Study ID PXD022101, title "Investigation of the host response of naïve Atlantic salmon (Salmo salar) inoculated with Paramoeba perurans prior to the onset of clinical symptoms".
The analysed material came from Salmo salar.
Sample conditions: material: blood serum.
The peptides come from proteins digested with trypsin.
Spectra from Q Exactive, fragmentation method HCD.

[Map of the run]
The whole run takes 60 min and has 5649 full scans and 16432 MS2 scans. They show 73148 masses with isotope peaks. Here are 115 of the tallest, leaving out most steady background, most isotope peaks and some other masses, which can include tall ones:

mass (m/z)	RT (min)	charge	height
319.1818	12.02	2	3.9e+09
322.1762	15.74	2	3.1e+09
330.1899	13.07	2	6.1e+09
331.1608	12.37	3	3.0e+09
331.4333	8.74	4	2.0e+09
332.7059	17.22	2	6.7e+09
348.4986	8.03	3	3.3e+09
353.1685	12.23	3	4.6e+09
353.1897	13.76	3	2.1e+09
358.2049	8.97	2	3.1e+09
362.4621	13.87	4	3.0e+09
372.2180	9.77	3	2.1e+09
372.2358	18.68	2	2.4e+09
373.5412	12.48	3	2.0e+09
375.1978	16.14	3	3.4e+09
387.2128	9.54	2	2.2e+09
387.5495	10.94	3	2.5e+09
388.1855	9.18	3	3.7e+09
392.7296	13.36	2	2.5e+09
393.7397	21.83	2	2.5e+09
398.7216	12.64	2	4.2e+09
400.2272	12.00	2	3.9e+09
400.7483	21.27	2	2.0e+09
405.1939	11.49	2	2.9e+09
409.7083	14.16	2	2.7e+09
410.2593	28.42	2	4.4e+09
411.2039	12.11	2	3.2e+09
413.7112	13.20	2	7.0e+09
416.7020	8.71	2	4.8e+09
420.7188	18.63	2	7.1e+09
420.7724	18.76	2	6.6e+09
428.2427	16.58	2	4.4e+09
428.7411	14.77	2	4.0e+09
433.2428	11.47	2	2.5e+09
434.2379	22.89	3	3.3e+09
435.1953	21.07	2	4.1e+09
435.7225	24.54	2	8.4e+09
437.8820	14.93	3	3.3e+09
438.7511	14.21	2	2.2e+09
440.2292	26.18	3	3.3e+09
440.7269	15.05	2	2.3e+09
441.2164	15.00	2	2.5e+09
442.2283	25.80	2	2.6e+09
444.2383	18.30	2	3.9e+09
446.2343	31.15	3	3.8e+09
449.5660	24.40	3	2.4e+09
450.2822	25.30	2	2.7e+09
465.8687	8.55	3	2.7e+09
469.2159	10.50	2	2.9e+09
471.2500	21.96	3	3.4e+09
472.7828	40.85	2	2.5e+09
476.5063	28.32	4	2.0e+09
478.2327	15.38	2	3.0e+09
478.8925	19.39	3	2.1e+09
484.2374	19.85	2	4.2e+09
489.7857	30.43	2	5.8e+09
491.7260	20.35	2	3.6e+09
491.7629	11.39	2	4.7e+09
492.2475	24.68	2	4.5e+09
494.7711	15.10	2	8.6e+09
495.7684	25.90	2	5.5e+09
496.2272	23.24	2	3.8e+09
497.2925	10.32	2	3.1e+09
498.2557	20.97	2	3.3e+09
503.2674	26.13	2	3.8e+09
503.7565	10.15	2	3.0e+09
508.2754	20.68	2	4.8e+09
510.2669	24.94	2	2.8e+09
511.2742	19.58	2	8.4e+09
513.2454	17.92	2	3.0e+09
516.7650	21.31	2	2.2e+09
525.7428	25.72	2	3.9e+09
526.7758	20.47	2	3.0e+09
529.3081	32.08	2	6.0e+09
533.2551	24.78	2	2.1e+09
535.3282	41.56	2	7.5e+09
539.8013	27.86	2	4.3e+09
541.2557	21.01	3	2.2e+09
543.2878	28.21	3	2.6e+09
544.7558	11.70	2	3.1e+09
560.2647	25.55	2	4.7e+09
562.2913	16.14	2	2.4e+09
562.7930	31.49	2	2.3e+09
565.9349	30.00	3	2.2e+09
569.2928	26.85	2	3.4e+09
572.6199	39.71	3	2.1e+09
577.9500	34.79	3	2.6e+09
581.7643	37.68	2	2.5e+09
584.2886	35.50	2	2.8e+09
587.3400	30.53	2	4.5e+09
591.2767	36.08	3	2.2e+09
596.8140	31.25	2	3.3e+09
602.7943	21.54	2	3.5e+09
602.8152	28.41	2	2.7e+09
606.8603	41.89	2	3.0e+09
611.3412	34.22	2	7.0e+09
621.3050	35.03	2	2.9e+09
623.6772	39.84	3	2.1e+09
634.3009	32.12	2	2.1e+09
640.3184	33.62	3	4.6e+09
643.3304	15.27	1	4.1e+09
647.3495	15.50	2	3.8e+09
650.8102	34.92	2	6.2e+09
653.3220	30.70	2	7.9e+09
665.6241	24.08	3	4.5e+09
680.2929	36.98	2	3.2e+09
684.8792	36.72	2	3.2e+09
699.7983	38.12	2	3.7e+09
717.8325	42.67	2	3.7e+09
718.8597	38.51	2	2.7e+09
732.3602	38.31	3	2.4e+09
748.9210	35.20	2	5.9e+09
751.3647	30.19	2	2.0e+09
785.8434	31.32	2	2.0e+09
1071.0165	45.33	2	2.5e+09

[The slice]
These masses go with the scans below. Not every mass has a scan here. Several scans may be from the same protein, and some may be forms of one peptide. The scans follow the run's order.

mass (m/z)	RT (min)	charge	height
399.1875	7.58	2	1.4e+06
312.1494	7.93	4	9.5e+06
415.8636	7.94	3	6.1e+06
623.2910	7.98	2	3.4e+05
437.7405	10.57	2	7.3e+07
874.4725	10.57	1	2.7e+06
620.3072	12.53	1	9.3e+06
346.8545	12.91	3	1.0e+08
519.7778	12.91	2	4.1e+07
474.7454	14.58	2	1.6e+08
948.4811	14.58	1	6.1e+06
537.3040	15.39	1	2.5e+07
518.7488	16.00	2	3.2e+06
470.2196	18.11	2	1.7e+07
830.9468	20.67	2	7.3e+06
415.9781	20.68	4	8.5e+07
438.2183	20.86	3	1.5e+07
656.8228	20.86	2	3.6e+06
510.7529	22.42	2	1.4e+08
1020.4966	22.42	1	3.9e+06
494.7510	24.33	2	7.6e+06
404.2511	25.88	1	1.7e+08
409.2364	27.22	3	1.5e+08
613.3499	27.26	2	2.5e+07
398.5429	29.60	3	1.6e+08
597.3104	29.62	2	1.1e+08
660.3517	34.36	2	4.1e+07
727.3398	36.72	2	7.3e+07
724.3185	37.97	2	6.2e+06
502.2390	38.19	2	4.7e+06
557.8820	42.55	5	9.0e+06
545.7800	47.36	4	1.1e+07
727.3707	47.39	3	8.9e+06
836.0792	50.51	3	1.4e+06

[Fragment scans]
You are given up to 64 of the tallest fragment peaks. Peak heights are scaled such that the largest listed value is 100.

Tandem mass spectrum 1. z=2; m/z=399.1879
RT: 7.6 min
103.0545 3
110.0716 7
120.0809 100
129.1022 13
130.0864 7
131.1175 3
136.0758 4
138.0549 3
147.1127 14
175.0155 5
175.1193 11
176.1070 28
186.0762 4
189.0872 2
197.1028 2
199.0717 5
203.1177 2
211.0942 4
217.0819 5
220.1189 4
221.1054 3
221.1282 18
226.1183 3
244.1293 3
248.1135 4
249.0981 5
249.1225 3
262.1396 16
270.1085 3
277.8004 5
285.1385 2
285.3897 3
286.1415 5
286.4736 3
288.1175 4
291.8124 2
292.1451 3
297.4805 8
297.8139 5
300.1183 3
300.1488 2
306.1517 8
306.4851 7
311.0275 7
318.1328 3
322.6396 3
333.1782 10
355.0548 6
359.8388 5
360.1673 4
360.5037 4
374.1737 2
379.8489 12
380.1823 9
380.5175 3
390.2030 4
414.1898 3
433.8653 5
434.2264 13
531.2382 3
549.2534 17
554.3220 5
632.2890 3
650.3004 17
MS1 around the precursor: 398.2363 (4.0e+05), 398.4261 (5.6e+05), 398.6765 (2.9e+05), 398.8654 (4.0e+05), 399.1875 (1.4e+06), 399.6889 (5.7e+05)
Matches:
1) FTDTADK, 0.99
Protein: C3/C5 convertase (LOC106602980, A0A1S3RH23)
Peak annotations:
120.0809  imm F
129.1022  y1-H2O
130.0864  y1-NH3
147.1127  y1
189.0872  int(TD-CO)
199.0717  int(TD-H2O)
217.0819  int(TD)
221.1282  a2
244.1293  y2-H2O
249.1225  b2
262.1396  y2
270.1085  int(DTA-H2O)
288.1175  int(DTA)
300.1183  int(TDT-H2O)
318.1328  int(TDT)
333.1782  y3
434.2264  y4
531.2382  y5-H2O
549.2534  y5
632.2890  y6-H2O
650.3004  y6

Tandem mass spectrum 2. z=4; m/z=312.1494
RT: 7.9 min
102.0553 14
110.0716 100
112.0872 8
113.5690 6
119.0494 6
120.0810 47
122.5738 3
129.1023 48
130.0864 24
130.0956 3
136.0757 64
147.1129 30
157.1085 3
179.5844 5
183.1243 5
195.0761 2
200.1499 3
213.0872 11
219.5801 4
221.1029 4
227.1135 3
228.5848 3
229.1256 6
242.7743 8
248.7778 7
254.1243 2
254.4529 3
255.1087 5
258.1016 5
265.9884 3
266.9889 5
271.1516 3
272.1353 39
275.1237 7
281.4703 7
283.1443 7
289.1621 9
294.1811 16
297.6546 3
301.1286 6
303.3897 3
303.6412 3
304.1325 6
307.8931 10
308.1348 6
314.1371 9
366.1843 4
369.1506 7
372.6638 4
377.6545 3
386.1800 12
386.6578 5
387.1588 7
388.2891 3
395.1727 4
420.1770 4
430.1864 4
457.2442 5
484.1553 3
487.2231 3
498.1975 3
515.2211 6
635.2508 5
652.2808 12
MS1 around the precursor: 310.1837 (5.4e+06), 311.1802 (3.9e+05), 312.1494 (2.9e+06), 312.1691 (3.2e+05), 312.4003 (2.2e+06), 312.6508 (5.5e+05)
Matches:
1) RDNEHHYFK, 0.99
Protein: C3/C5 convertase (LOC106602980, A0A1S3RH23)
Peak annotations:
102.0553  imm E
110.0716  imm H
112.0872  imm R-NH3
120.0810  imm F
129.1023  y1-H2O
130.0864  y1-NH3
136.0757  imm Y
147.1129  y1
229.1256  y3^2
254.1243  b2-H2O
255.1087  b2-NH3
272.1353  b2
275.1237  int(HH)
294.1811  y2
297.6546  y4^2
301.1286  int(HY)
307.8931  precursor-NH3^4
366.1843  y5^2
369.1506  b3-NH3
386.1800  b3
386.6578  b6-NH3^2
395.1727  b6^2
457.2442  y3
487.2231  a4
498.1975  b4-NH3
515.2211  b4
635.2508  b5-NH3
652.2808  b5

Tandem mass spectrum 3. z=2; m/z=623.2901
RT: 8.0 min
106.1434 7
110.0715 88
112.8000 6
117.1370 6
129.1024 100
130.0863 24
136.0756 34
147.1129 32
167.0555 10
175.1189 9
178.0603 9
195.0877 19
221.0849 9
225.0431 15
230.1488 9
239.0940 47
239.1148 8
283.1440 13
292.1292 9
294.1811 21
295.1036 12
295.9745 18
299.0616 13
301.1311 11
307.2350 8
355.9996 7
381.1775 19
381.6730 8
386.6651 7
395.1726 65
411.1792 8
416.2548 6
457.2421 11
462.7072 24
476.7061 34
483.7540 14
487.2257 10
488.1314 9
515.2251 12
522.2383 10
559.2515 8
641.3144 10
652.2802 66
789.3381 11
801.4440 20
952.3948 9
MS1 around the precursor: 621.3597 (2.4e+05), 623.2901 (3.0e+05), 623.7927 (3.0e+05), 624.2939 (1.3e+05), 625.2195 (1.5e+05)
The same neutral mass as scan 2, at another charge and at about the same time. Shared peaks include that scan's b4, b5, b6^2, y1, y2 and y3.
Matches:
1) RDNEHHYFK, 0.98
Protein: C3/C5 convertase (LOC106602980, A0A1S3RH23)
Peak annotations:
110.0715  imm H
129.1024  y1-H2O
130.0863  y1-NH3
136.0756  imm Y
147.1129  y1
294.1811  y2
301.1311  int(HY)
395.1726  b6^2
457.2421  y3
476.7061  b7^2
487.2257  a4
515.2251  b4
652.2802  b5
789.3381  b6
952.3948  b7

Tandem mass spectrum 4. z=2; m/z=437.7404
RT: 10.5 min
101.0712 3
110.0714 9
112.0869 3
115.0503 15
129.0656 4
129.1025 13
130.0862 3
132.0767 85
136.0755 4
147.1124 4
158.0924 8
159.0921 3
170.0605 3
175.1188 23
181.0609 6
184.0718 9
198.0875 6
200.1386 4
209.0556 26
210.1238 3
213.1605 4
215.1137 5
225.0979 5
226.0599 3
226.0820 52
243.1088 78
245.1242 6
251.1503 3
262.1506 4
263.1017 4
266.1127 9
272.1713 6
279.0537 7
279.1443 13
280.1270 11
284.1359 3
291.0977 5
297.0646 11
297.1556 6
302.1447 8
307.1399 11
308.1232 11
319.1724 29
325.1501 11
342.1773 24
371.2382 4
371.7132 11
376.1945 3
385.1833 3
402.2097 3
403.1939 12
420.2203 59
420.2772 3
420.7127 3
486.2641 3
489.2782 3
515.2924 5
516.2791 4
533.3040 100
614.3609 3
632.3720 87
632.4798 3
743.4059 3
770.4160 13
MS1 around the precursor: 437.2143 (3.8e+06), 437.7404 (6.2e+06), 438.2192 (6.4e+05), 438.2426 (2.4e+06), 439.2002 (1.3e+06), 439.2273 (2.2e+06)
Matches:
1) NQVLTGSR, 0.99
Protein: C3/C5 convertase (LOC106602980, A0A1S3RH23)
Peak annotations:
101.0712  imm Q
112.0869  imm R-NH3
158.0924  y1-NH3
175.1188  y1
213.1605  int(VL)
215.1137  a2
225.0979  b2-H2O
226.0820  b2-NH3
243.1088  b2
245.1242  y2-NH3
262.1506  y2
302.1447  y3-NH3
319.1724  y3
325.1501  b3-NH3
342.1773  b3
371.7132  y7-H2O^2
402.2097  y4-H2O
403.1939  y4-NH3
420.2203  y4
515.2924  y5-H2O
516.2791  y5-NH3
533.3040  y5
614.3609  y6-H2O
632.3720  y6
743.4059  y7-NH3

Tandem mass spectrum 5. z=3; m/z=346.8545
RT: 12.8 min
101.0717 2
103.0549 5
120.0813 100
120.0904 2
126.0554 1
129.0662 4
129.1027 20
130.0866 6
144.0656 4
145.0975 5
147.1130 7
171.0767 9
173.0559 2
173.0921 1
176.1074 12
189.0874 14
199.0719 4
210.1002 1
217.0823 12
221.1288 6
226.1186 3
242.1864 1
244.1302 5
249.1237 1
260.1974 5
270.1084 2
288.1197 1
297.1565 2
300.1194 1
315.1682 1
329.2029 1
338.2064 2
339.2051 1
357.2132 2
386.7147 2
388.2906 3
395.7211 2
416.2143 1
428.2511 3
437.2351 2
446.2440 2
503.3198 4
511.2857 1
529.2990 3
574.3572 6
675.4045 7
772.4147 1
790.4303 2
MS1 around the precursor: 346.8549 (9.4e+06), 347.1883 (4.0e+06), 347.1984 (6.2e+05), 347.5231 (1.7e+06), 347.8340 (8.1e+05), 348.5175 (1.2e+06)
Compared with scan 1, the neutral mass is about 241.18 Da heavier. Recurring here: that scan's b2 and y1. Moved by the same mass: that scan's y2 to 503.3198 (y4 here), y3 to 574.3572 (y5 here), y4 to 675.4045 (y6 here), y5 to 790.4303 (y7 here).
Matches:
1) FTDTADKIK, 0.99
Protein: C3/C5 convertase (LOC106602980, A0A1S3RH23)
Peak annotations:
120.0813  imm F
129.1027  y1-H2O
130.0866  y1-NH3
145.0975  int(TA-CO)
147.1130  y1
173.0921  int(TA)
189.0874  int(TD-CO)
199.0719  int(TD-H2O)
217.0823  int(TD)
221.1288  a2
242.1864  y2-H2O
244.1302  int(DK)
249.1237  b2
260.1974  y2
270.1084  int(DTA-H2O)
288.1197  int(DTA)
315.1682  int(ADK)
329.2029  y6-H2O^2
338.2064  y6^2
357.2132  int(DKI)
386.7147  y7-H2O^2
388.2906  y3
395.7211  y7^2
416.2143  int(TADK)
428.2511  int(ADKI)
437.2351  y8-H2O^2
446.2440  y8^2
503.3198  y4
574.3572  y5
675.4045  y6
772.4147  y7-H2O
790.4303  y7

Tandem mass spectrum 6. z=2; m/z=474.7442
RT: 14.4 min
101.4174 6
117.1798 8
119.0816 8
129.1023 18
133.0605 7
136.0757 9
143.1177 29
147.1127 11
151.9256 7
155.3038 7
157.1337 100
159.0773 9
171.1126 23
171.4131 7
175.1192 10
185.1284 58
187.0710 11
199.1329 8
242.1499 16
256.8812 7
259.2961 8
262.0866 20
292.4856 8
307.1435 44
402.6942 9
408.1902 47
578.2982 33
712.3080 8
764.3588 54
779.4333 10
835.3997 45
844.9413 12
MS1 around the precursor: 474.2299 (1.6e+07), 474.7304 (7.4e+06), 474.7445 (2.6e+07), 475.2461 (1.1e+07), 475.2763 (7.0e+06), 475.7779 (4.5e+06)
Matches:
1) LAGEGITC(+57.02)K, 0.99
Protein: C3/C5 convertase (LOC106602980, A0A1S3RH23)
Peak annotations:
129.1023  y1-H2O
143.1177  int(GI-CO)
147.1127  y1
157.1337  a2
159.0773  int(GE-CO)
171.1126  int(GI)
185.1284  b2
187.0710  int(GE)
242.1499  b3
262.0866  int(TC(+57.02))
307.1435  y2
408.1902  y3
578.2982  y5
764.3588  y7
835.3997  y8

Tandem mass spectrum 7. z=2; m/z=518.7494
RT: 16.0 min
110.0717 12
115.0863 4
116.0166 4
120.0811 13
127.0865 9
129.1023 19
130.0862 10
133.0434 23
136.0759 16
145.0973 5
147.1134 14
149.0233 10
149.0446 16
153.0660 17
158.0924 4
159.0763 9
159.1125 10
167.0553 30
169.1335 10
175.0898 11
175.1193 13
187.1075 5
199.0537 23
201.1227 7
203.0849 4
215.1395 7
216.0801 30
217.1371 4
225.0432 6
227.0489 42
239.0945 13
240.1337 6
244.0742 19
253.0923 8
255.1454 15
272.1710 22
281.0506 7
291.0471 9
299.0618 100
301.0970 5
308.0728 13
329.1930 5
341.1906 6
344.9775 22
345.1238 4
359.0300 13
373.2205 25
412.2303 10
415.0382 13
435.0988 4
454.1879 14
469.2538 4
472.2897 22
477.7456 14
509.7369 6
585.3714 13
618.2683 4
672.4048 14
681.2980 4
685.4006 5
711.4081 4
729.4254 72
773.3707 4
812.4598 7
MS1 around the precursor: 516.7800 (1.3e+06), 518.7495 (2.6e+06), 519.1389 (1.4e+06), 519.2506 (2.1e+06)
Matches:
1) C(+57.02)M(+15.99)GSLVTPR, 0.99
Protein: C3/C5 convertase (LOC106602980, A0A1S3RH23)
Peak annotations:
133.0434  a1
158.0924  y1-NH3
175.1193  y1
244.0742  b2-CH4SO
255.1454  y2-NH3
272.1710  y2
301.0970  b3-CH4SO
308.0728  b2
373.2205  y3
472.2897  y4
585.3714  y5
672.4048  y6
711.4081  y7-H2O
729.4254  y7
812.4598  y8-CH4SO

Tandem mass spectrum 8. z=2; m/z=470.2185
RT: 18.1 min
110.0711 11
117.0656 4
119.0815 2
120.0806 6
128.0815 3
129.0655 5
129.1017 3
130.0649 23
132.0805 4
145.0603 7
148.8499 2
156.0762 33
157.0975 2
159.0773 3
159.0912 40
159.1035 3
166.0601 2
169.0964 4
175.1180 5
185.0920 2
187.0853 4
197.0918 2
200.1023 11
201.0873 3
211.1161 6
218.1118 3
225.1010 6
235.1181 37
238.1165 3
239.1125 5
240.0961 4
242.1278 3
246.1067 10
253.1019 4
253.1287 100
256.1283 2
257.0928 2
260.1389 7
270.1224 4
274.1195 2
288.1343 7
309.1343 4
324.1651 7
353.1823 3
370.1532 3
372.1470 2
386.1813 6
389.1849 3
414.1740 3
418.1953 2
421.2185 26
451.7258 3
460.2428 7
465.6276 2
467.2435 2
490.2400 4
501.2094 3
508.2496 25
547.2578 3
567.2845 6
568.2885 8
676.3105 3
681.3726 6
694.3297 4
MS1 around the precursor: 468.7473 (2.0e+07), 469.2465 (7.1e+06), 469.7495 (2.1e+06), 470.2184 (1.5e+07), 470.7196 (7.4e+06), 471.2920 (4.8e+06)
Matches:
1) SGTWSPAPH, 0.99
Protein: C3/C5 convertase (LOC106602980, A0A1S3RH23)
Peak annotations:
110.0711  imm H
117.0656  a2
145.0603  b2
156.0762  y1
157.0975  int(SP-CO)
159.0773  int(GT)
159.0912  imm W
169.0964  int(PA)
185.0920  int(SP)
218.1118  a3
235.1181  y2-H2O
238.1165  int(SPA-H2O)
246.1067  b3
253.1287  y2
256.1283  int(SPA)
260.1389  int(TW-CO)
270.1224  int(TW-H2O)
274.1195  int(WS)
288.1343  int(TW)
324.1651  y3
353.1823  int(SPAP)
389.1849  y7-H2O^2
414.1740  b4-H2O
421.2185  y4
490.2400  y5-H2O
501.2094  b5-H2O
508.2496  y5
694.3297  y6

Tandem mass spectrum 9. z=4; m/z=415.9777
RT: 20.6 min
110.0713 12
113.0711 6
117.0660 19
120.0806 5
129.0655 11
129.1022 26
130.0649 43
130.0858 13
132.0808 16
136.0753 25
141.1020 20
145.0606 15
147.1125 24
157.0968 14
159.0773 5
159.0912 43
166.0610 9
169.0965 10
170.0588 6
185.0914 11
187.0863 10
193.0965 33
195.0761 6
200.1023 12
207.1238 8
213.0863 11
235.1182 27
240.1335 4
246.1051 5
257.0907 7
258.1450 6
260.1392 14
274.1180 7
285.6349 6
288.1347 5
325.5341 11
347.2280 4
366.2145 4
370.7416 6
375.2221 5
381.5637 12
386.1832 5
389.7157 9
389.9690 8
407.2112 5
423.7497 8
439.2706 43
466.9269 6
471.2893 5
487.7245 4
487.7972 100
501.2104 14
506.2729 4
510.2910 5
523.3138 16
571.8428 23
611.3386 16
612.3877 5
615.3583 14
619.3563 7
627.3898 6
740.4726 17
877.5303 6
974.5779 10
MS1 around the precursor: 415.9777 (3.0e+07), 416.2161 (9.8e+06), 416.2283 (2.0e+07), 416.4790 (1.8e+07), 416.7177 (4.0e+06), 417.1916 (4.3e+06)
Compared with scan 8, this peptide measures about 721.46 Da heavier. Recurring here: scan 8's b2 and b3. Shifted by that mass: that scan's y1 to 877.5303 (y7 here), y2 to 974.5779 (y8 here).
Matches:
1) SGTWSPAPHIRPVQK, 0.99
Protein: C3/C5 convertase (LOC106602980, A0A1S3RH23)
Peak annotations:
110.0713  imm H
117.0660  a2
129.1022  y1-H2O
130.0858  y1-NH3
141.1020  int(PA-CO)
145.0606  b2
147.1125  y1
157.0968  int(SP-CO)
159.0773  int(GT)
159.0912  imm W
169.0965  int(PA)
185.0914  int(SP)
207.1238  int(PH-CO)
235.1182  int(PH)
246.1051  b3
258.1450  y2-NH3
260.1392  int(TW-CO)
274.1180  int(WS)
288.1347  int(TW)
325.5341  y8^3
370.7416  y6^2
381.5637  y10^3
439.2706  y7^2
471.2893  y4
487.7972  y8^2
501.2104  b5-H2O
523.3138  y9^2
571.8428  y10^2
615.3583  y11^2
627.3898  y5
740.4726  y6
877.5303  y7
974.5779  y8

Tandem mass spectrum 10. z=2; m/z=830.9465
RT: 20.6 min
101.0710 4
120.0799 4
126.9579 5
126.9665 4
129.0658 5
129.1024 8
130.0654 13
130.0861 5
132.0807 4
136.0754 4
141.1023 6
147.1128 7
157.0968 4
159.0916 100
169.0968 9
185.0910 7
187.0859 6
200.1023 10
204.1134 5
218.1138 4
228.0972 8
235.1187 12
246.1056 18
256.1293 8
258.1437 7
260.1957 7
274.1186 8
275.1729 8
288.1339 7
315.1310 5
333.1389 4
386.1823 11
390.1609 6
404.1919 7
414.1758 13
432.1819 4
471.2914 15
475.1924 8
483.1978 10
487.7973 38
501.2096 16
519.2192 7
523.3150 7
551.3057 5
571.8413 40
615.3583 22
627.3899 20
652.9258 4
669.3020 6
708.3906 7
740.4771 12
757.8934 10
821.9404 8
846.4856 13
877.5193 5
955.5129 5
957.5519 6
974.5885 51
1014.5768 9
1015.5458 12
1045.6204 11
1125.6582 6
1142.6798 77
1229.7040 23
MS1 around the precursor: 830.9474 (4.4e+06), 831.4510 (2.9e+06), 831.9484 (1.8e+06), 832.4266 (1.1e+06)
The same neutral mass as scan 9, in a different charge state and at about the same time. Recurring here: scan 9's y5, y6, y7, y8, y8^2, y9^2, y10^2 and y11^2.
Matches:
1) SGTWSPAPHIRPVQK, 0.99
Protein: C3/C5 convertase (LOC106602980, A0A1S3RH23)
Peak annotations:
101.0710  imm Q
129.1024  y1-H2O
130.0861  y1-NH3
141.1023  int(PA-CO)
147.1128  y1
157.0968  int(SP-CO)
159.0916  imm W
169.0968  int(PA)
185.0910  int(SP)
218.1138  a3
228.0972  b3-H2O
235.1187  int(PH)
246.1056  b3
256.1293  int(SPA)
258.1437  y2-NH3
274.1186  int(WS)
275.1729  y2
288.1339  int(TW)
404.1919  a4
414.1758  b4-H2O
432.1819  b4
471.2914  y4
487.7973  y8^2
501.2096  b5-H2O
519.2192  b5
523.3150  y9^2
571.8413  y10^2
615.3583  y11^2
627.3899  y5
669.3020  b7-H2O
708.3906  y12^2
740.4771  y6
757.8934  b14^2
821.9404  precursor-H2O^2
877.5193  y7
957.5519  y8-NH3
974.5885  y8
1045.6204  y9
1125.6582  y10-NH3
1142.6798  y10
1229.7040  y11

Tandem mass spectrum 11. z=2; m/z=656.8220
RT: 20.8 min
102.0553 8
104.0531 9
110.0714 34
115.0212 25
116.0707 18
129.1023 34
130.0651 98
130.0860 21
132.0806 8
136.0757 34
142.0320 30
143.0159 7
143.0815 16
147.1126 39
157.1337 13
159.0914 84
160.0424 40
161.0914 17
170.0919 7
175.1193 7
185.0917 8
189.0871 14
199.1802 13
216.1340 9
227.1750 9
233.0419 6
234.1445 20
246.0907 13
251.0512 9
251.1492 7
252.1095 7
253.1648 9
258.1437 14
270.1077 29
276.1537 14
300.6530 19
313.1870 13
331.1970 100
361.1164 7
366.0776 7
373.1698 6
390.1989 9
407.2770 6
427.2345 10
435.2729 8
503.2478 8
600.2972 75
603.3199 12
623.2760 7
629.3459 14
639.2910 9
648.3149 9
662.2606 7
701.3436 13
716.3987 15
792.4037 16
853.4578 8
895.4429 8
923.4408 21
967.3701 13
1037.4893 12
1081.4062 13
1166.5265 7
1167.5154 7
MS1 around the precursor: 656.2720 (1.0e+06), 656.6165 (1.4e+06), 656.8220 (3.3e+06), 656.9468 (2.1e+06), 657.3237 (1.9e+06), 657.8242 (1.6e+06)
Matches:
1) IREMVYMNEK, 0.99
Protein: C3/C5 convertase (LOC106602980, A0A1S3RH23)
Peak annotations:
102.0553  imm E
104.0531  imm M
129.1023  y1-H2O
130.0860  y1-NH3
136.0757  imm Y
147.1126  y1
253.1648  b2-NH3
258.1437  y2-H2O
276.1537  y2
373.1698  y3-NH3
390.1989  y3
629.3459  b5
648.3149  precursor-NH3^2
792.4037  b6
923.4408  b7
1037.4893  b8
1166.5265  b9

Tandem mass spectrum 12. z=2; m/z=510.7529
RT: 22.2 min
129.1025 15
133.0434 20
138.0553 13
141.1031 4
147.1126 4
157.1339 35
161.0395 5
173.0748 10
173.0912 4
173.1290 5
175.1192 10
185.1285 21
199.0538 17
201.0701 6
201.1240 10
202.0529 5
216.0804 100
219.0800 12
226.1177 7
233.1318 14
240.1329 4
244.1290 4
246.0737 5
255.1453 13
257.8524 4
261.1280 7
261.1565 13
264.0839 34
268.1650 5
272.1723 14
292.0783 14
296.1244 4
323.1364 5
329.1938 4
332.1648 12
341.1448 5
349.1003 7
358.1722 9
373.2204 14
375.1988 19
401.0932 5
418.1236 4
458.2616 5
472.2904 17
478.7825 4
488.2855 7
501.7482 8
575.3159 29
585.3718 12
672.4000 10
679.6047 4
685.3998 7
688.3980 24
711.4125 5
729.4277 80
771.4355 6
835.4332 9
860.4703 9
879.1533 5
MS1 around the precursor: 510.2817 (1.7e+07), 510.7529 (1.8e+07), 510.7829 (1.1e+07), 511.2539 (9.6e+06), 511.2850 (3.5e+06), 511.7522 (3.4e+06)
Against scan 7, this peptide measures about 15.99 Da lighter. Recurring here: scan 7's y1, y2, y3, y4, y5, y6 and y7. Shifted by that mass: scan 7's b2 to 292.0783.
Matches:
1) C(+57.02)MGSLVTPR, 0.99
Protein: C3/C5 convertase (LOC106602980, A0A1S3RH23)
Peak annotations:
133.0434  a1
175.1192  y1
255.1453  y2-NH3
264.0839  a2
272.1723  y2
292.0783  b2
349.1003  b3
373.2204  y3
418.1236  b4-H2O
472.2904  y4
501.7482  precursor-H2O^2
585.3718  y5
672.4000  y6
711.4125  y7-H2O
729.4277  y7
860.4703  y8

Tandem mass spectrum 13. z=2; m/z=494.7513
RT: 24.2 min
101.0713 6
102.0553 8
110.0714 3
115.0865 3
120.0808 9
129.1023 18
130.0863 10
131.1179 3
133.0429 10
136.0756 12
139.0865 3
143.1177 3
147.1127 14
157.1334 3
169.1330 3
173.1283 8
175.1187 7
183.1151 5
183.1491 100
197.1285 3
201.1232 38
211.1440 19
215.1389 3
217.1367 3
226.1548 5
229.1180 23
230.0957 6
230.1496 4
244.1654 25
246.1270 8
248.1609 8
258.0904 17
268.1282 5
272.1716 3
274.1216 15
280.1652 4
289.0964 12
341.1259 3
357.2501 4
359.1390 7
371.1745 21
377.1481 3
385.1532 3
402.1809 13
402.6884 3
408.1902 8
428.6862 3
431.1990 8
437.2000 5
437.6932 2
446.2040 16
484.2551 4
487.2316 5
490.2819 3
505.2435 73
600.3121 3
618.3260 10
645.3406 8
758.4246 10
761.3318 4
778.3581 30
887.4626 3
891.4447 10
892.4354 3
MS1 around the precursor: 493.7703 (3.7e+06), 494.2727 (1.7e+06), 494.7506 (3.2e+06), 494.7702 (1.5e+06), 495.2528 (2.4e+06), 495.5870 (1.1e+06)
Matches:
1) PIC(+57.02)IPC(+57.02)TK, 0.50
2) PIC(+57.02)LPC(+57.02)TK, 0.50
Protein: C3/C5 convertase (LOC106602980, A0A1S3RH23)
Peak annotations for the first candidate:
129.1023  y1-H2O
130.0863  y1-NH3
133.0429  imm C(cam)
147.1127  y1
183.1491  a2
211.1440  b2
230.0957  int(PC(+57.02)-CO)
230.1496  y2-H2O
246.1270  int(IC(+57.02)-CO)
248.1609  y2
258.0904  int(PC(+57.02))
274.1216  int(IC(+57.02))
341.1259  int(PC(+57.02)T-H2O)
359.1390  int(PC(+57.02)T)
371.1745  b3
408.1902  y3
484.2551  b4
487.2316  y4-H2O
505.2435  y4
600.3121  y5-H2O
618.3260  y5
761.3318  y6-NH3
778.3581  y6
891.4447  y7

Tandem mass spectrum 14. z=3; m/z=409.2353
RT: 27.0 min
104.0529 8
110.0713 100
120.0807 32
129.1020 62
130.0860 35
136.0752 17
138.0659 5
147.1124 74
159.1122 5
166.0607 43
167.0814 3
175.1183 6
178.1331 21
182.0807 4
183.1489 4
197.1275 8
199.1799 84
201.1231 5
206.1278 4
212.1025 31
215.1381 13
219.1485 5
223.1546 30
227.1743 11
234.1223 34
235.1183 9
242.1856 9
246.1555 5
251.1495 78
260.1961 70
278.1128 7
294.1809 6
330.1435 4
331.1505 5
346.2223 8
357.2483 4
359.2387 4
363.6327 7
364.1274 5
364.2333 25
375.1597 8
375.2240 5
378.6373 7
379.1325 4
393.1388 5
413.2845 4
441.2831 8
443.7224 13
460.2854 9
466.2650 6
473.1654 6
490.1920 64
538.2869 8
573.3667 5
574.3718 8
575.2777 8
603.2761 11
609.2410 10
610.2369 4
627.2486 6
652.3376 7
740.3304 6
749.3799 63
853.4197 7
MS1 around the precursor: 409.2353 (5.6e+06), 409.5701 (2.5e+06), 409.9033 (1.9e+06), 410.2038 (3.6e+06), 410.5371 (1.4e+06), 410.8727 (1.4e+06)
Matches:
1) LILHPNYDIK, 0.99
Protein: C3/C5 convertase (LOC106602980, A0A1S3RH23)
Peak annotations:
110.0713  imm H
129.1020  y1-H2O
130.0860  y1-NH3
136.0752  imm Y
147.1124  y1
199.1799  a2
212.1025  int(PN)
223.1546  int(LH-CO)
227.1743  b2
235.1183  int(HP)
242.1856  y2-H2O
251.1495  int(LH)
260.1961  y2
278.1128  int(NY)
364.2333  int(ILH)
375.2240  y3
393.1388  int(NYD)
443.7224  y7^2
490.1920  int(PNYD)
538.2869  y4
574.3718  b5
603.2761  int(PNYDI)
652.3376  y5
749.3799  y6

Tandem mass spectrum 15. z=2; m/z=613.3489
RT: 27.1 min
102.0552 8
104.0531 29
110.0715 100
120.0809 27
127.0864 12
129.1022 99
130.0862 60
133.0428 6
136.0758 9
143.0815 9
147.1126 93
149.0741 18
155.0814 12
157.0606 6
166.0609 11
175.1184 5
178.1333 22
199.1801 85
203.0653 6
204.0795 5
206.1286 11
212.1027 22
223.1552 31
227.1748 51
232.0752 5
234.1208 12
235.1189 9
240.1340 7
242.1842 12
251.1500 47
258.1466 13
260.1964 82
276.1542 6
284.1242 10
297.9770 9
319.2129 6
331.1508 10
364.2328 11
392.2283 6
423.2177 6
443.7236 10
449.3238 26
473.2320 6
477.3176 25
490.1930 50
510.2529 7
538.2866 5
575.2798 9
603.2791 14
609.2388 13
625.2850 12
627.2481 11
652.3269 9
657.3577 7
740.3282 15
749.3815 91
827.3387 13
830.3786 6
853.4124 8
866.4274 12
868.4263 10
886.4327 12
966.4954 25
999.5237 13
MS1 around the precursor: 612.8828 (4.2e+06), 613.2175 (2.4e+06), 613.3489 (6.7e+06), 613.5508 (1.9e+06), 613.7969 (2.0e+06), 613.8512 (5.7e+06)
The same neutral mass as scan 14, at another charge and at about the same time. The peaks in common include scan 14's b2, y1, y2, y4, y5, y6 and y7^2.
Matches:
1) LILHPNYDIK, 0.99
Protein: C3/C5 convertase (LOC106602980, A0A1S3RH23)
Peak annotations:
110.0715  imm H
129.1022  y1-H2O
130.0862  y1-NH3
136.0758  imm Y
147.1126  y1
199.1801  a2
212.1027  int(PN)
223.1552  int(LH-CO)
227.1748  b2
235.1189  int(HP)
242.1842  y2-H2O
251.1500  int(LH)
260.1964  y2
364.2328  int(ILH)
443.7236  y7^2
449.3238  a4
477.3176  b4
490.1930  int(PNYD)
538.2866  y4
603.2791  int(PNYDI)
652.3269  y5
749.3815  y6
868.4263  y7-H2O
886.4327  y7
966.4954  b8
999.5237  y8

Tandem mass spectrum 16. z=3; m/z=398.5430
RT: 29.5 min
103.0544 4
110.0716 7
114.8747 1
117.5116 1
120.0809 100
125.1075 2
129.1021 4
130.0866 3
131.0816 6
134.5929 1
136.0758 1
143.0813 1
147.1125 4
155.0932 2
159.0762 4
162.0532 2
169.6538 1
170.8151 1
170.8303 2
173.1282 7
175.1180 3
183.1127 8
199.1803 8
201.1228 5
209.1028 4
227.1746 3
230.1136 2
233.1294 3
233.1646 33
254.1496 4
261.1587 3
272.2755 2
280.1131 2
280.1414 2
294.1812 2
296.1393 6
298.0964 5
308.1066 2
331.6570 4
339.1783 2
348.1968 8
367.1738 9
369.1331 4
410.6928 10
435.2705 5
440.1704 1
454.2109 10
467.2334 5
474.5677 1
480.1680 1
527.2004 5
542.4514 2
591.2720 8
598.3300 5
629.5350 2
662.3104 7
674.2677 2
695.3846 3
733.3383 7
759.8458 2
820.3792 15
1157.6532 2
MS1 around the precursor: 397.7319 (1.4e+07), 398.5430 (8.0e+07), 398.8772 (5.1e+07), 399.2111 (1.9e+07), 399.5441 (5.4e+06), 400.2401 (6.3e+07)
Matches:
1) FILSAAHC(+57.02)FK, 0.99
Protein: C3/C5 convertase (LOC106602980, A0A1S3RH23)
Peak annotations:
110.0716  imm H
120.0809  imm F
129.1021  y1-H2O
130.0866  y1-NH3
131.0816  int(SA-CO)
143.0813  int(AA)
147.1125  y1
159.0762  int(SA)
173.1282  int(LS-CO)
183.1127  int(LS-H2O)
199.1803  int(IL-CO)
201.1228  int(LS)
209.1028  int(AH)
227.1746  int(IL)
230.1136  int(SAA)
233.1646  a2
261.1587  b2
280.1131  int(C(+57.02)F-CO)
280.1414  int(AAH)
294.1812  y2
296.1393  y4^2
298.0964  int(HC(+57.02))
308.1066  int(C(+57.02)F)
331.6570  y5^2
367.1738  y6^2
369.1331  int(AHC(+57.02))
410.6928  y7^2
440.1704  int(AAHC(+57.02))
454.2109  y3
467.2334  y8^2
591.2720  y4
662.3104  y5
733.3383  y6
820.3792  y7

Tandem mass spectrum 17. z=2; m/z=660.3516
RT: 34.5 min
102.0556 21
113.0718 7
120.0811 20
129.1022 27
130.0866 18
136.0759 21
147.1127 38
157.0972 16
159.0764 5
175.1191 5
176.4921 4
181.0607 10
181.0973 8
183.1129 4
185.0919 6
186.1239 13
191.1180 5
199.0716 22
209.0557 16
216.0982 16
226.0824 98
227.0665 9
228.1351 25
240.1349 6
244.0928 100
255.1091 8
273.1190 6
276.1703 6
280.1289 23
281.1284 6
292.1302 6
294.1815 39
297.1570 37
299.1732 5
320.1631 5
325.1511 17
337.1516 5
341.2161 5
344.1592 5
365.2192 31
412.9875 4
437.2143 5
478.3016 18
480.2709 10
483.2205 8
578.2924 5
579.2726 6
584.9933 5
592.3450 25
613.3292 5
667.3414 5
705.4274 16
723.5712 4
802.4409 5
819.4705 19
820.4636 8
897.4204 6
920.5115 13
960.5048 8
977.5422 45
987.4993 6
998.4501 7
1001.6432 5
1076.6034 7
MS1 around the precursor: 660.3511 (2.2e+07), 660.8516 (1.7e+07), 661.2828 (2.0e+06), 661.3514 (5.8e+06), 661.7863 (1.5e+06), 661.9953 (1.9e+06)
Matches:
1) ENVGTNLNLAFK, 0.99
Protein: C3/C5 convertase (LOC106602980, A0A1S3RH23)
Peak annotations:
102.0556  a1
120.0811  imm F
129.1022  y1-H2O
130.0866  y1-NH3
147.1127  y1
157.0972  int(VG)
159.0764  int(GT)
216.0982  a2
226.0824  b2-H2O
227.0665  b2-NH3
228.1351  int(NL)
244.0928  b2
255.1091  int(GTN-H2O)
273.1190  int(GTN)
276.1703  y2-H2O
294.1815  y2
299.1732  int(NLA)
325.1511  b3-H2O
341.2161  int(LNL)
365.2192  y3
478.3016  y4
480.2709  y9-H2O^2
483.2205  b5-H2O
592.3450  y5
705.4274  y6
802.4409  y7-NH3
819.4705  y7
920.5115  y8
960.5048  y9-NH3
977.5422  y9
1076.6034  y10

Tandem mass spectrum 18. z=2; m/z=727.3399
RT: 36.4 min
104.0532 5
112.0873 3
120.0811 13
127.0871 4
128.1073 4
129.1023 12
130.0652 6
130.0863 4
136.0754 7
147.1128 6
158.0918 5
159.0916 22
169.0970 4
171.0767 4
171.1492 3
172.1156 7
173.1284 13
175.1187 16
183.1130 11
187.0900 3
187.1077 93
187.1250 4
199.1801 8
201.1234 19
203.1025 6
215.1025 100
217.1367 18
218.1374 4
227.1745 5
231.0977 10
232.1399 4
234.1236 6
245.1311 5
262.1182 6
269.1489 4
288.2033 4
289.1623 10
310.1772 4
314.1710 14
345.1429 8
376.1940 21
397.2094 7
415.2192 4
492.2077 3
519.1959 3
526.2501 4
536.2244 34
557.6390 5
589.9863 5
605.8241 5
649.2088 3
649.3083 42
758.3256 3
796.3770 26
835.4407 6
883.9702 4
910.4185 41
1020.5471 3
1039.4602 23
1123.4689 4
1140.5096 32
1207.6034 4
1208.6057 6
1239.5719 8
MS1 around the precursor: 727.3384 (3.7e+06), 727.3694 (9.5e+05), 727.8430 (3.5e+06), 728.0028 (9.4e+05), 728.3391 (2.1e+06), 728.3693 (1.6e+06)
Matches:
1) DVVTENFLC(+57.02)SGGR, 0.99
Protein: C3/C5 convertase (LOC106602980, A0A1S3RH23)
Peak annotations:
112.0873  imm R-NH3
120.0811  imm F
158.0918  y1-NH3
173.1284  int(VT-CO)
175.1187  y1
183.1130  int(VT-H2O)
187.1077  a2
201.1234  int(VT)
203.1025  int(TE-CO)
215.1025  b2
231.0977  int(TE)
232.1399  y2
234.1236  int(NF-CO)
262.1182  int(NF)
289.1623  y3
314.1710  b3
345.1429  int(TEN)
376.1940  y4
397.2094  b4-H2O
415.2192  b4
492.2077  int(TENF)
519.1959  y5-NH3
526.2501  b5-H2O
536.2244  y5
649.3083  y6
796.3770  y7
910.4185  y8
1039.4602  y9
1140.5096  y10
1239.5719  y11

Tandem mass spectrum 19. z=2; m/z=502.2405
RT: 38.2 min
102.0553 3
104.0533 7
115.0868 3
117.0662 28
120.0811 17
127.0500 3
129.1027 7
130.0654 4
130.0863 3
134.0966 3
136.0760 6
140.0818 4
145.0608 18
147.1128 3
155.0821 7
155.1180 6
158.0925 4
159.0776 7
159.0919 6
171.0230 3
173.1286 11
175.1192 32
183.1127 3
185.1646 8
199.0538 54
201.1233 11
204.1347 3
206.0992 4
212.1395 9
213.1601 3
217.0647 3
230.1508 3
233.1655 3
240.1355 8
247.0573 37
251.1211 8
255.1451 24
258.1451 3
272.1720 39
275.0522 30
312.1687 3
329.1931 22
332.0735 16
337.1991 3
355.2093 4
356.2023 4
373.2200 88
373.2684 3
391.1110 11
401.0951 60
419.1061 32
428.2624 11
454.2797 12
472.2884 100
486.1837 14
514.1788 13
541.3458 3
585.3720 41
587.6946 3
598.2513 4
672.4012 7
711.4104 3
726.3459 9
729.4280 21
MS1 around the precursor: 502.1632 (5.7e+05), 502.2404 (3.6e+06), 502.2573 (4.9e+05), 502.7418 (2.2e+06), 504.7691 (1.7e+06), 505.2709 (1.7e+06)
Compared with scan 12, the neutral mass is about 17.02 Da lighter. Shared peaks include scan 12's y1, y2, y3, y4, y5, y6 and y7. Moved by the same mass: scan 12's b2 to 275.0522, b3 to 332.0735.
Matches:
1) C(+39.99)MGSLVTPR, 0.75
Protein: C3/C5 convertase (LOC106602980, A0A1S3RH23), if the peptide is right
Peak annotations:
104.0533  imm M
117.0662  int(GS-CO)
127.0500  int(GS-H2O)
145.0608  int(GS)
158.0925  y1-NH3
173.1286  int(SL-CO)
175.1192  y1
183.1127  int(SL-H2O)
185.1646  int(LV-CO)
201.1233  int(SL)
213.1601  int(LV)
240.1355  int(GSL-H2O)
247.0573  a2
255.1451  y2-NH3
258.1451  int(GSL)
272.1720  y2
275.0522  b2
332.0735  b3
355.2093  y3-H2O
373.2200  y3
391.1110  a4
401.0951  b4-H2O
419.1061  b4
454.2797  y4-H2O
472.2884  y4
514.1788  b5-H2O
585.3720  y5
672.4012  y6
711.4104  y7-H2O
729.4280  y7

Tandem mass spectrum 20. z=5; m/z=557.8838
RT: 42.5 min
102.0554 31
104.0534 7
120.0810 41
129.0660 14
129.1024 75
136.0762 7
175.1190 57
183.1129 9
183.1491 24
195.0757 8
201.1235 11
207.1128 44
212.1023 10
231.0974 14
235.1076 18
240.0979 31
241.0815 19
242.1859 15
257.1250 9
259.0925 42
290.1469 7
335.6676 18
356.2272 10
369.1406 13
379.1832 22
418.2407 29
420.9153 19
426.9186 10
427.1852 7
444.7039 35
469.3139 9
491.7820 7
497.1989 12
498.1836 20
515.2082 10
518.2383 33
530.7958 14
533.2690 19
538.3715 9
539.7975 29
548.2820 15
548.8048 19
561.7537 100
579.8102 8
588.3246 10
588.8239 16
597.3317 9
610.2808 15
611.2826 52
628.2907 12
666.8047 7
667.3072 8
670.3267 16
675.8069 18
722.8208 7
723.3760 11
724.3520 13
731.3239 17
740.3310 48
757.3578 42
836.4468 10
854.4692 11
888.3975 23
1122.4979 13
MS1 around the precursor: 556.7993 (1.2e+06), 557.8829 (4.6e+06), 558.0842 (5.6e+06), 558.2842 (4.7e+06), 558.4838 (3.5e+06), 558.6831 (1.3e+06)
Matches:
1) QQEELLLKNPIEEVSFMSHDKDR, 0.99
Protein: C3/C5 convertase (LOC106602980, A0A1S3RH23)
Peak annotations:
102.0554  imm E
104.0534  imm M
120.0810  imm F
175.1190  y1
207.1128  int(SF-CO)
212.1023  int(NP)
231.0974  int(EE-CO)
235.1076  int(SF)
240.0979  b2-NH3
241.0815  int(EE-H2O)
242.1859  int(LK)
257.1250  b2
259.0925  int(EE)
290.1469  y2
335.6676  y5^2
356.2272  int(LKN)
369.1406  b3-NH3
379.1832  y6^2
418.2407  y3
444.7039  y7^2
469.3139  int(LLKN)
491.7820  b8^2
497.1989  b4-H2O
498.1836  b4-NH3
515.2082  b4
518.2383  y8^2
533.2690  y4
539.7975  b9-H2O^2
548.8048  b9^2
561.7537  y9^2
588.3246  b10-H2O^2
588.8239  b10-NH3^2
597.3317  b10^2
610.2808  b5-H2O
611.2826  y10^2
628.2907  b5
666.8047  y11-H2O^2
667.3072  y11-H2O^2 13C
670.3267  y5
675.8069  y11^2
723.3760  b6-H2O
724.3520  b6-NH3
731.3239  y12-H2O^2
740.3310  y12^2
757.3578  y6
836.4468  b7-H2O
854.4692  b7
888.3975  y7
1122.4979  y9

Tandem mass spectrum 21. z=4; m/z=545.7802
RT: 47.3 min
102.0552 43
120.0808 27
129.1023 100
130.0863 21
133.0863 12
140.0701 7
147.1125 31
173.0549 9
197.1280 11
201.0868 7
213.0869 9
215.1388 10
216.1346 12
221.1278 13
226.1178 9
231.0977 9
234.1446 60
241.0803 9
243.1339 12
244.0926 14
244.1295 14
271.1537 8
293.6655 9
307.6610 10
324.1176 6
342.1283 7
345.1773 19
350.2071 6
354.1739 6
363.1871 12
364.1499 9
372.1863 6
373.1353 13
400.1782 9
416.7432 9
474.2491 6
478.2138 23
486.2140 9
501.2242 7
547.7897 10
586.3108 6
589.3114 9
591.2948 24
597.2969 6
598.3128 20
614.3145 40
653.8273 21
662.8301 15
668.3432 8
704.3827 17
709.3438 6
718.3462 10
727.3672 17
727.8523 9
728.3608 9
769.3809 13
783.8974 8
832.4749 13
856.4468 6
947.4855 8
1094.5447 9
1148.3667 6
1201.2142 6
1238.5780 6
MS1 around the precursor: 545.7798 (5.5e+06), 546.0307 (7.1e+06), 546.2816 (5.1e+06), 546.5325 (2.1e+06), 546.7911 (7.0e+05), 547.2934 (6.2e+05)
Matches:
1) LKDGAELEETFDKIIDESK, 0.99
Protein: C3/C5 convertase (LOC106602980, A0A1S3RH23)
Peak annotations:
102.0552  imm E
120.0808  imm F
129.1023  y1-H2O
130.0863  y1-NH3
147.1125  y1
173.0549  int(DG)
201.0868  int(AE)
215.1388  int(EL-CO)
216.1346  y2-H2O
231.0977  y4-NH3^2
234.1446  y2
243.1339  int(EL)
244.0926  int(DGA)
244.1295  int(KD)
307.6610  b6^2
345.1773  y3-H2O
363.1871  y3
364.1499  int(TFD)
372.1863  int(KDGA)
373.1353  int(DGAE)
416.7432  y7^2
478.2138  y4
547.7897  y9^2
589.3114  y10-H2O^2
591.2948  y5
598.3128  y10^2
614.3145  b6
653.8273  y11-H2O^2
662.8301  y11^2
704.3827  y6
718.3462  y12-H2O^2
727.3672  precursor^3
783.8974  y13^2
832.4749  y7
856.4468  b8

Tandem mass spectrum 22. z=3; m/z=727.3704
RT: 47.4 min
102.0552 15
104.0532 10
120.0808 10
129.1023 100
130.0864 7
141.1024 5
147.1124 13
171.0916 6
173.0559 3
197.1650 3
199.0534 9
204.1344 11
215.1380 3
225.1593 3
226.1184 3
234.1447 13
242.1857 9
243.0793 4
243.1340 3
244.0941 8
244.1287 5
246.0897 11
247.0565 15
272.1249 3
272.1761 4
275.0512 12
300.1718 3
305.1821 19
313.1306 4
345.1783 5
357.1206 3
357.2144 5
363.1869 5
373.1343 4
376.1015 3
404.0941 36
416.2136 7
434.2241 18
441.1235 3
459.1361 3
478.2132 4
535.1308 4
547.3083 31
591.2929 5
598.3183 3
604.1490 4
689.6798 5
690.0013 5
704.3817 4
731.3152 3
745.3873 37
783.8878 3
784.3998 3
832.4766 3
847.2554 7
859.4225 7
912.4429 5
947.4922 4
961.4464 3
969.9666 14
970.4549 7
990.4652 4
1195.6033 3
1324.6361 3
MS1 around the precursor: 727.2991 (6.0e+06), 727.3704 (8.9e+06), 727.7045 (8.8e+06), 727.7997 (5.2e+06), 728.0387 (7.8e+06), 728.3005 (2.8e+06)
The same neutral mass as scan 21, in a different charge state and at about the same time. The peaks in common include that scan's y2, y3, y4, y5, y6, y7, y10^2 and y13^2.
Matches:
1) LKDGAELEETFDKIIDESK, 0.99
Protein: C3/C5 convertase (LOC106602980, A0A1S3RH23)
Peak annotations:
102.0552  imm E
120.0808  imm F
129.1023  y1-H2O
130.0864  y1-NH3
147.1124  y1
225.1593  b2-NH3
234.1447  y2
242.1857  b2
244.0941  int(DGA)
345.1783  y3-H2O
357.2144  b3
363.1869  y3
373.1343  int(DGAE)
478.2132  y4
591.2929  y5
598.3183  y10^2
704.3817  y6
783.8878  y13^2
832.4766  y7
912.4429  y16^2
947.4922  y8
961.4464  y17-NH3^2
969.9666  y17^2
1195.6033  y10

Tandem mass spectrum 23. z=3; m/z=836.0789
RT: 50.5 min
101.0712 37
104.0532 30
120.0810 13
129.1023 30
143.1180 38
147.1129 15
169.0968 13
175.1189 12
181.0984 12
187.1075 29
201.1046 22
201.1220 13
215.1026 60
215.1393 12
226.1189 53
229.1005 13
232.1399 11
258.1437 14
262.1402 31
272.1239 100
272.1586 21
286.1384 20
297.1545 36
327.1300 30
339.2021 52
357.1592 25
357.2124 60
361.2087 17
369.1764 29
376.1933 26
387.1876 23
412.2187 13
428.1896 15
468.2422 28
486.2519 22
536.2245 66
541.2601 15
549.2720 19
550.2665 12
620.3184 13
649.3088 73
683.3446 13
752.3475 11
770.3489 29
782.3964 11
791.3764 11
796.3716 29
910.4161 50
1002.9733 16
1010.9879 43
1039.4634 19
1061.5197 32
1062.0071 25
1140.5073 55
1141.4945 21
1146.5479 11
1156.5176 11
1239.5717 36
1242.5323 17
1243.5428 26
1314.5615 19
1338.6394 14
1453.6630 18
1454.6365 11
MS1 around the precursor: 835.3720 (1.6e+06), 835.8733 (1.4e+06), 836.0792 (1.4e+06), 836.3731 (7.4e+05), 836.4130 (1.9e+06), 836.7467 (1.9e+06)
Compared with scan 18, this peptide measures about 1052.55 Da heavier. Shared peaks include that scan's y4, y5, y6, y7, y8, y9, y10 and y11.
Matches:
1) VDGITPDNLKDVVTENFLC(+57.02)SGGR, 0.99
Protein: C3/C5 convertase (LOC106602980, A0A1S3RH23)
Peak annotations:
120.0810  imm F
175.1189  y1
187.1075  a2
201.1220  int(VT)
215.1026  b2
215.1393  int(IT)
232.1399  y2
272.1239  b3
272.1586  int(GIT)
286.1384  int(DGI)
327.1300  int(PDN)
357.2124  int(LKD)
376.1933  y4
387.1876  int(DGIT)
468.2422  b5-H2O
486.2519  b5
536.2245  y5
649.3088  y6
791.3764  y14^2
796.3716  y7
910.4161  y8
1010.9879  y18^2
1039.4634  y9
1061.5197  y19^2
1140.5073  y10
1146.5479  y21^2
1239.5717  y11
1338.6394  y12
1453.6630  y13

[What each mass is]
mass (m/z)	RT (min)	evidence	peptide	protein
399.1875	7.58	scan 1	FTDTADK	C3/C5 convertase (A0A1S3RH23)
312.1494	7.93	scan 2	RDNEHHYFK	C3/C5 convertase (A0A1S3RH23)
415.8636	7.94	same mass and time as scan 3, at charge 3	RDNEHHYFK	C3/C5 convertase (A0A1S3RH23)
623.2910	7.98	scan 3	RDNEHHYFK	C3/C5 convertase (A0A1S3RH23)
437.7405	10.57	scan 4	NQVLTGSR	C3/C5 convertase (A0A1S3RH23)
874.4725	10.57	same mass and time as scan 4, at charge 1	NQVLTGSR	C3/C5 convertase (A0A1S3RH23)
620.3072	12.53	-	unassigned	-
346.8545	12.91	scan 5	FTDTADKIK	C3/C5 convertase (A0A1S3RH23)
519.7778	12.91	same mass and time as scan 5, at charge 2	FTDTADKIK	C3/C5 convertase (A0A1S3RH23)
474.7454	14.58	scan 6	LAGEGITC(+57.02)K	C3/C5 convertase (A0A1S3RH23)
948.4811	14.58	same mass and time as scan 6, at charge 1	LAGEGITC(+57.02)K	C3/C5 convertase (A0A1S3RH23)
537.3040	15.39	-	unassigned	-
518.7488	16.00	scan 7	C(+57.02)M(+15.99)GSLVTPR	C3/C5 convertase (A0A1S3RH23)
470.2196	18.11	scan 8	SGTWSPAPH	C3/C5 convertase (A0A1S3RH23)
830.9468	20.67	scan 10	SGTWSPAPHIRPVQK	C3/C5 convertase (A0A1S3RH23)
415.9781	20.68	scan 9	SGTWSPAPHIRPVQK	C3/C5 convertase (A0A1S3RH23)
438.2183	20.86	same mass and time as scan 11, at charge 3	IREMVYMNEK	C3/C5 convertase (A0A1S3RH23)
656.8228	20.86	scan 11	IREMVYMNEK	C3/C5 convertase (A0A1S3RH23)
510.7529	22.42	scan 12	C(+57.02)MGSLVTPR	C3/C5 convertase (A0A1S3RH23)
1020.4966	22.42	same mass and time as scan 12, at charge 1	C(+57.02)MGSLVTPR	C3/C5 convertase (A0A1S3RH23)
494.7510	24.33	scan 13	PIC(+57.02)IPC(+57.02)TK (I or L uncertain)	C3/C5 convertase (A0A1S3RH23)
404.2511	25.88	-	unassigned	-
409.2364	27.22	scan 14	LILHPNYDIK	C3/C5 convertase (A0A1S3RH23)
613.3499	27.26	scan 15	LILHPNYDIK	C3/C5 convertase (A0A1S3RH23)
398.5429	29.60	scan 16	FILSAAHC(+57.02)FK	C3/C5 convertase (A0A1S3RH23)
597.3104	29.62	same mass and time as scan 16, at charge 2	FILSAAHC(+57.02)FK	C3/C5 convertase (A0A1S3RH23)
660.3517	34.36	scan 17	ENVGTNLNLAFK	C3/C5 convertase (A0A1S3RH23)
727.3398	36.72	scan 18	DVVTENFLC(+57.02)SGGR	C3/C5 convertase (A0A1S3RH23)
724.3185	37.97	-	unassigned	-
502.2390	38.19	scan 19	C(+39.99)MGSLVTPR (uncertain)	C3/C5 convertase (A0A1S3RH23), if the peptide is right
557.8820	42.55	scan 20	QQEELLLKNPIEEVSFMSHDKDR	C3/C5 convertase (A0A1S3RH23)
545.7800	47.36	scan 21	LKDGAELEETFDKIIDESK	C3/C5 convertase (A0A1S3RH23)
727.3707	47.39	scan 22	LKDGAELEETFDKIIDESK	C3/C5 convertase (A0A1S3RH23)
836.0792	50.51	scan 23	VDGITPDNLKDVVTENFLC(+57.02)SGGR	C3/C5 convertase (A0A1S3RH23)

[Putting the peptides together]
- Scans 1, 2, 3, 4, 5, 6, 7, 8, 9, 10, 11, 12, 13, 14, 15, 16, 17, 18, 20, 21, 22 and 23: 17 peptides of C3/C5 convertase (LOC106602980, A0A1S3RH23). These scans cover residues 75-89, 343-354, 399-408, 438-465, 506-533, 539-556, 588-595, 603-634 and 662-684 of its 772 residues. Scan 19 may belong here too.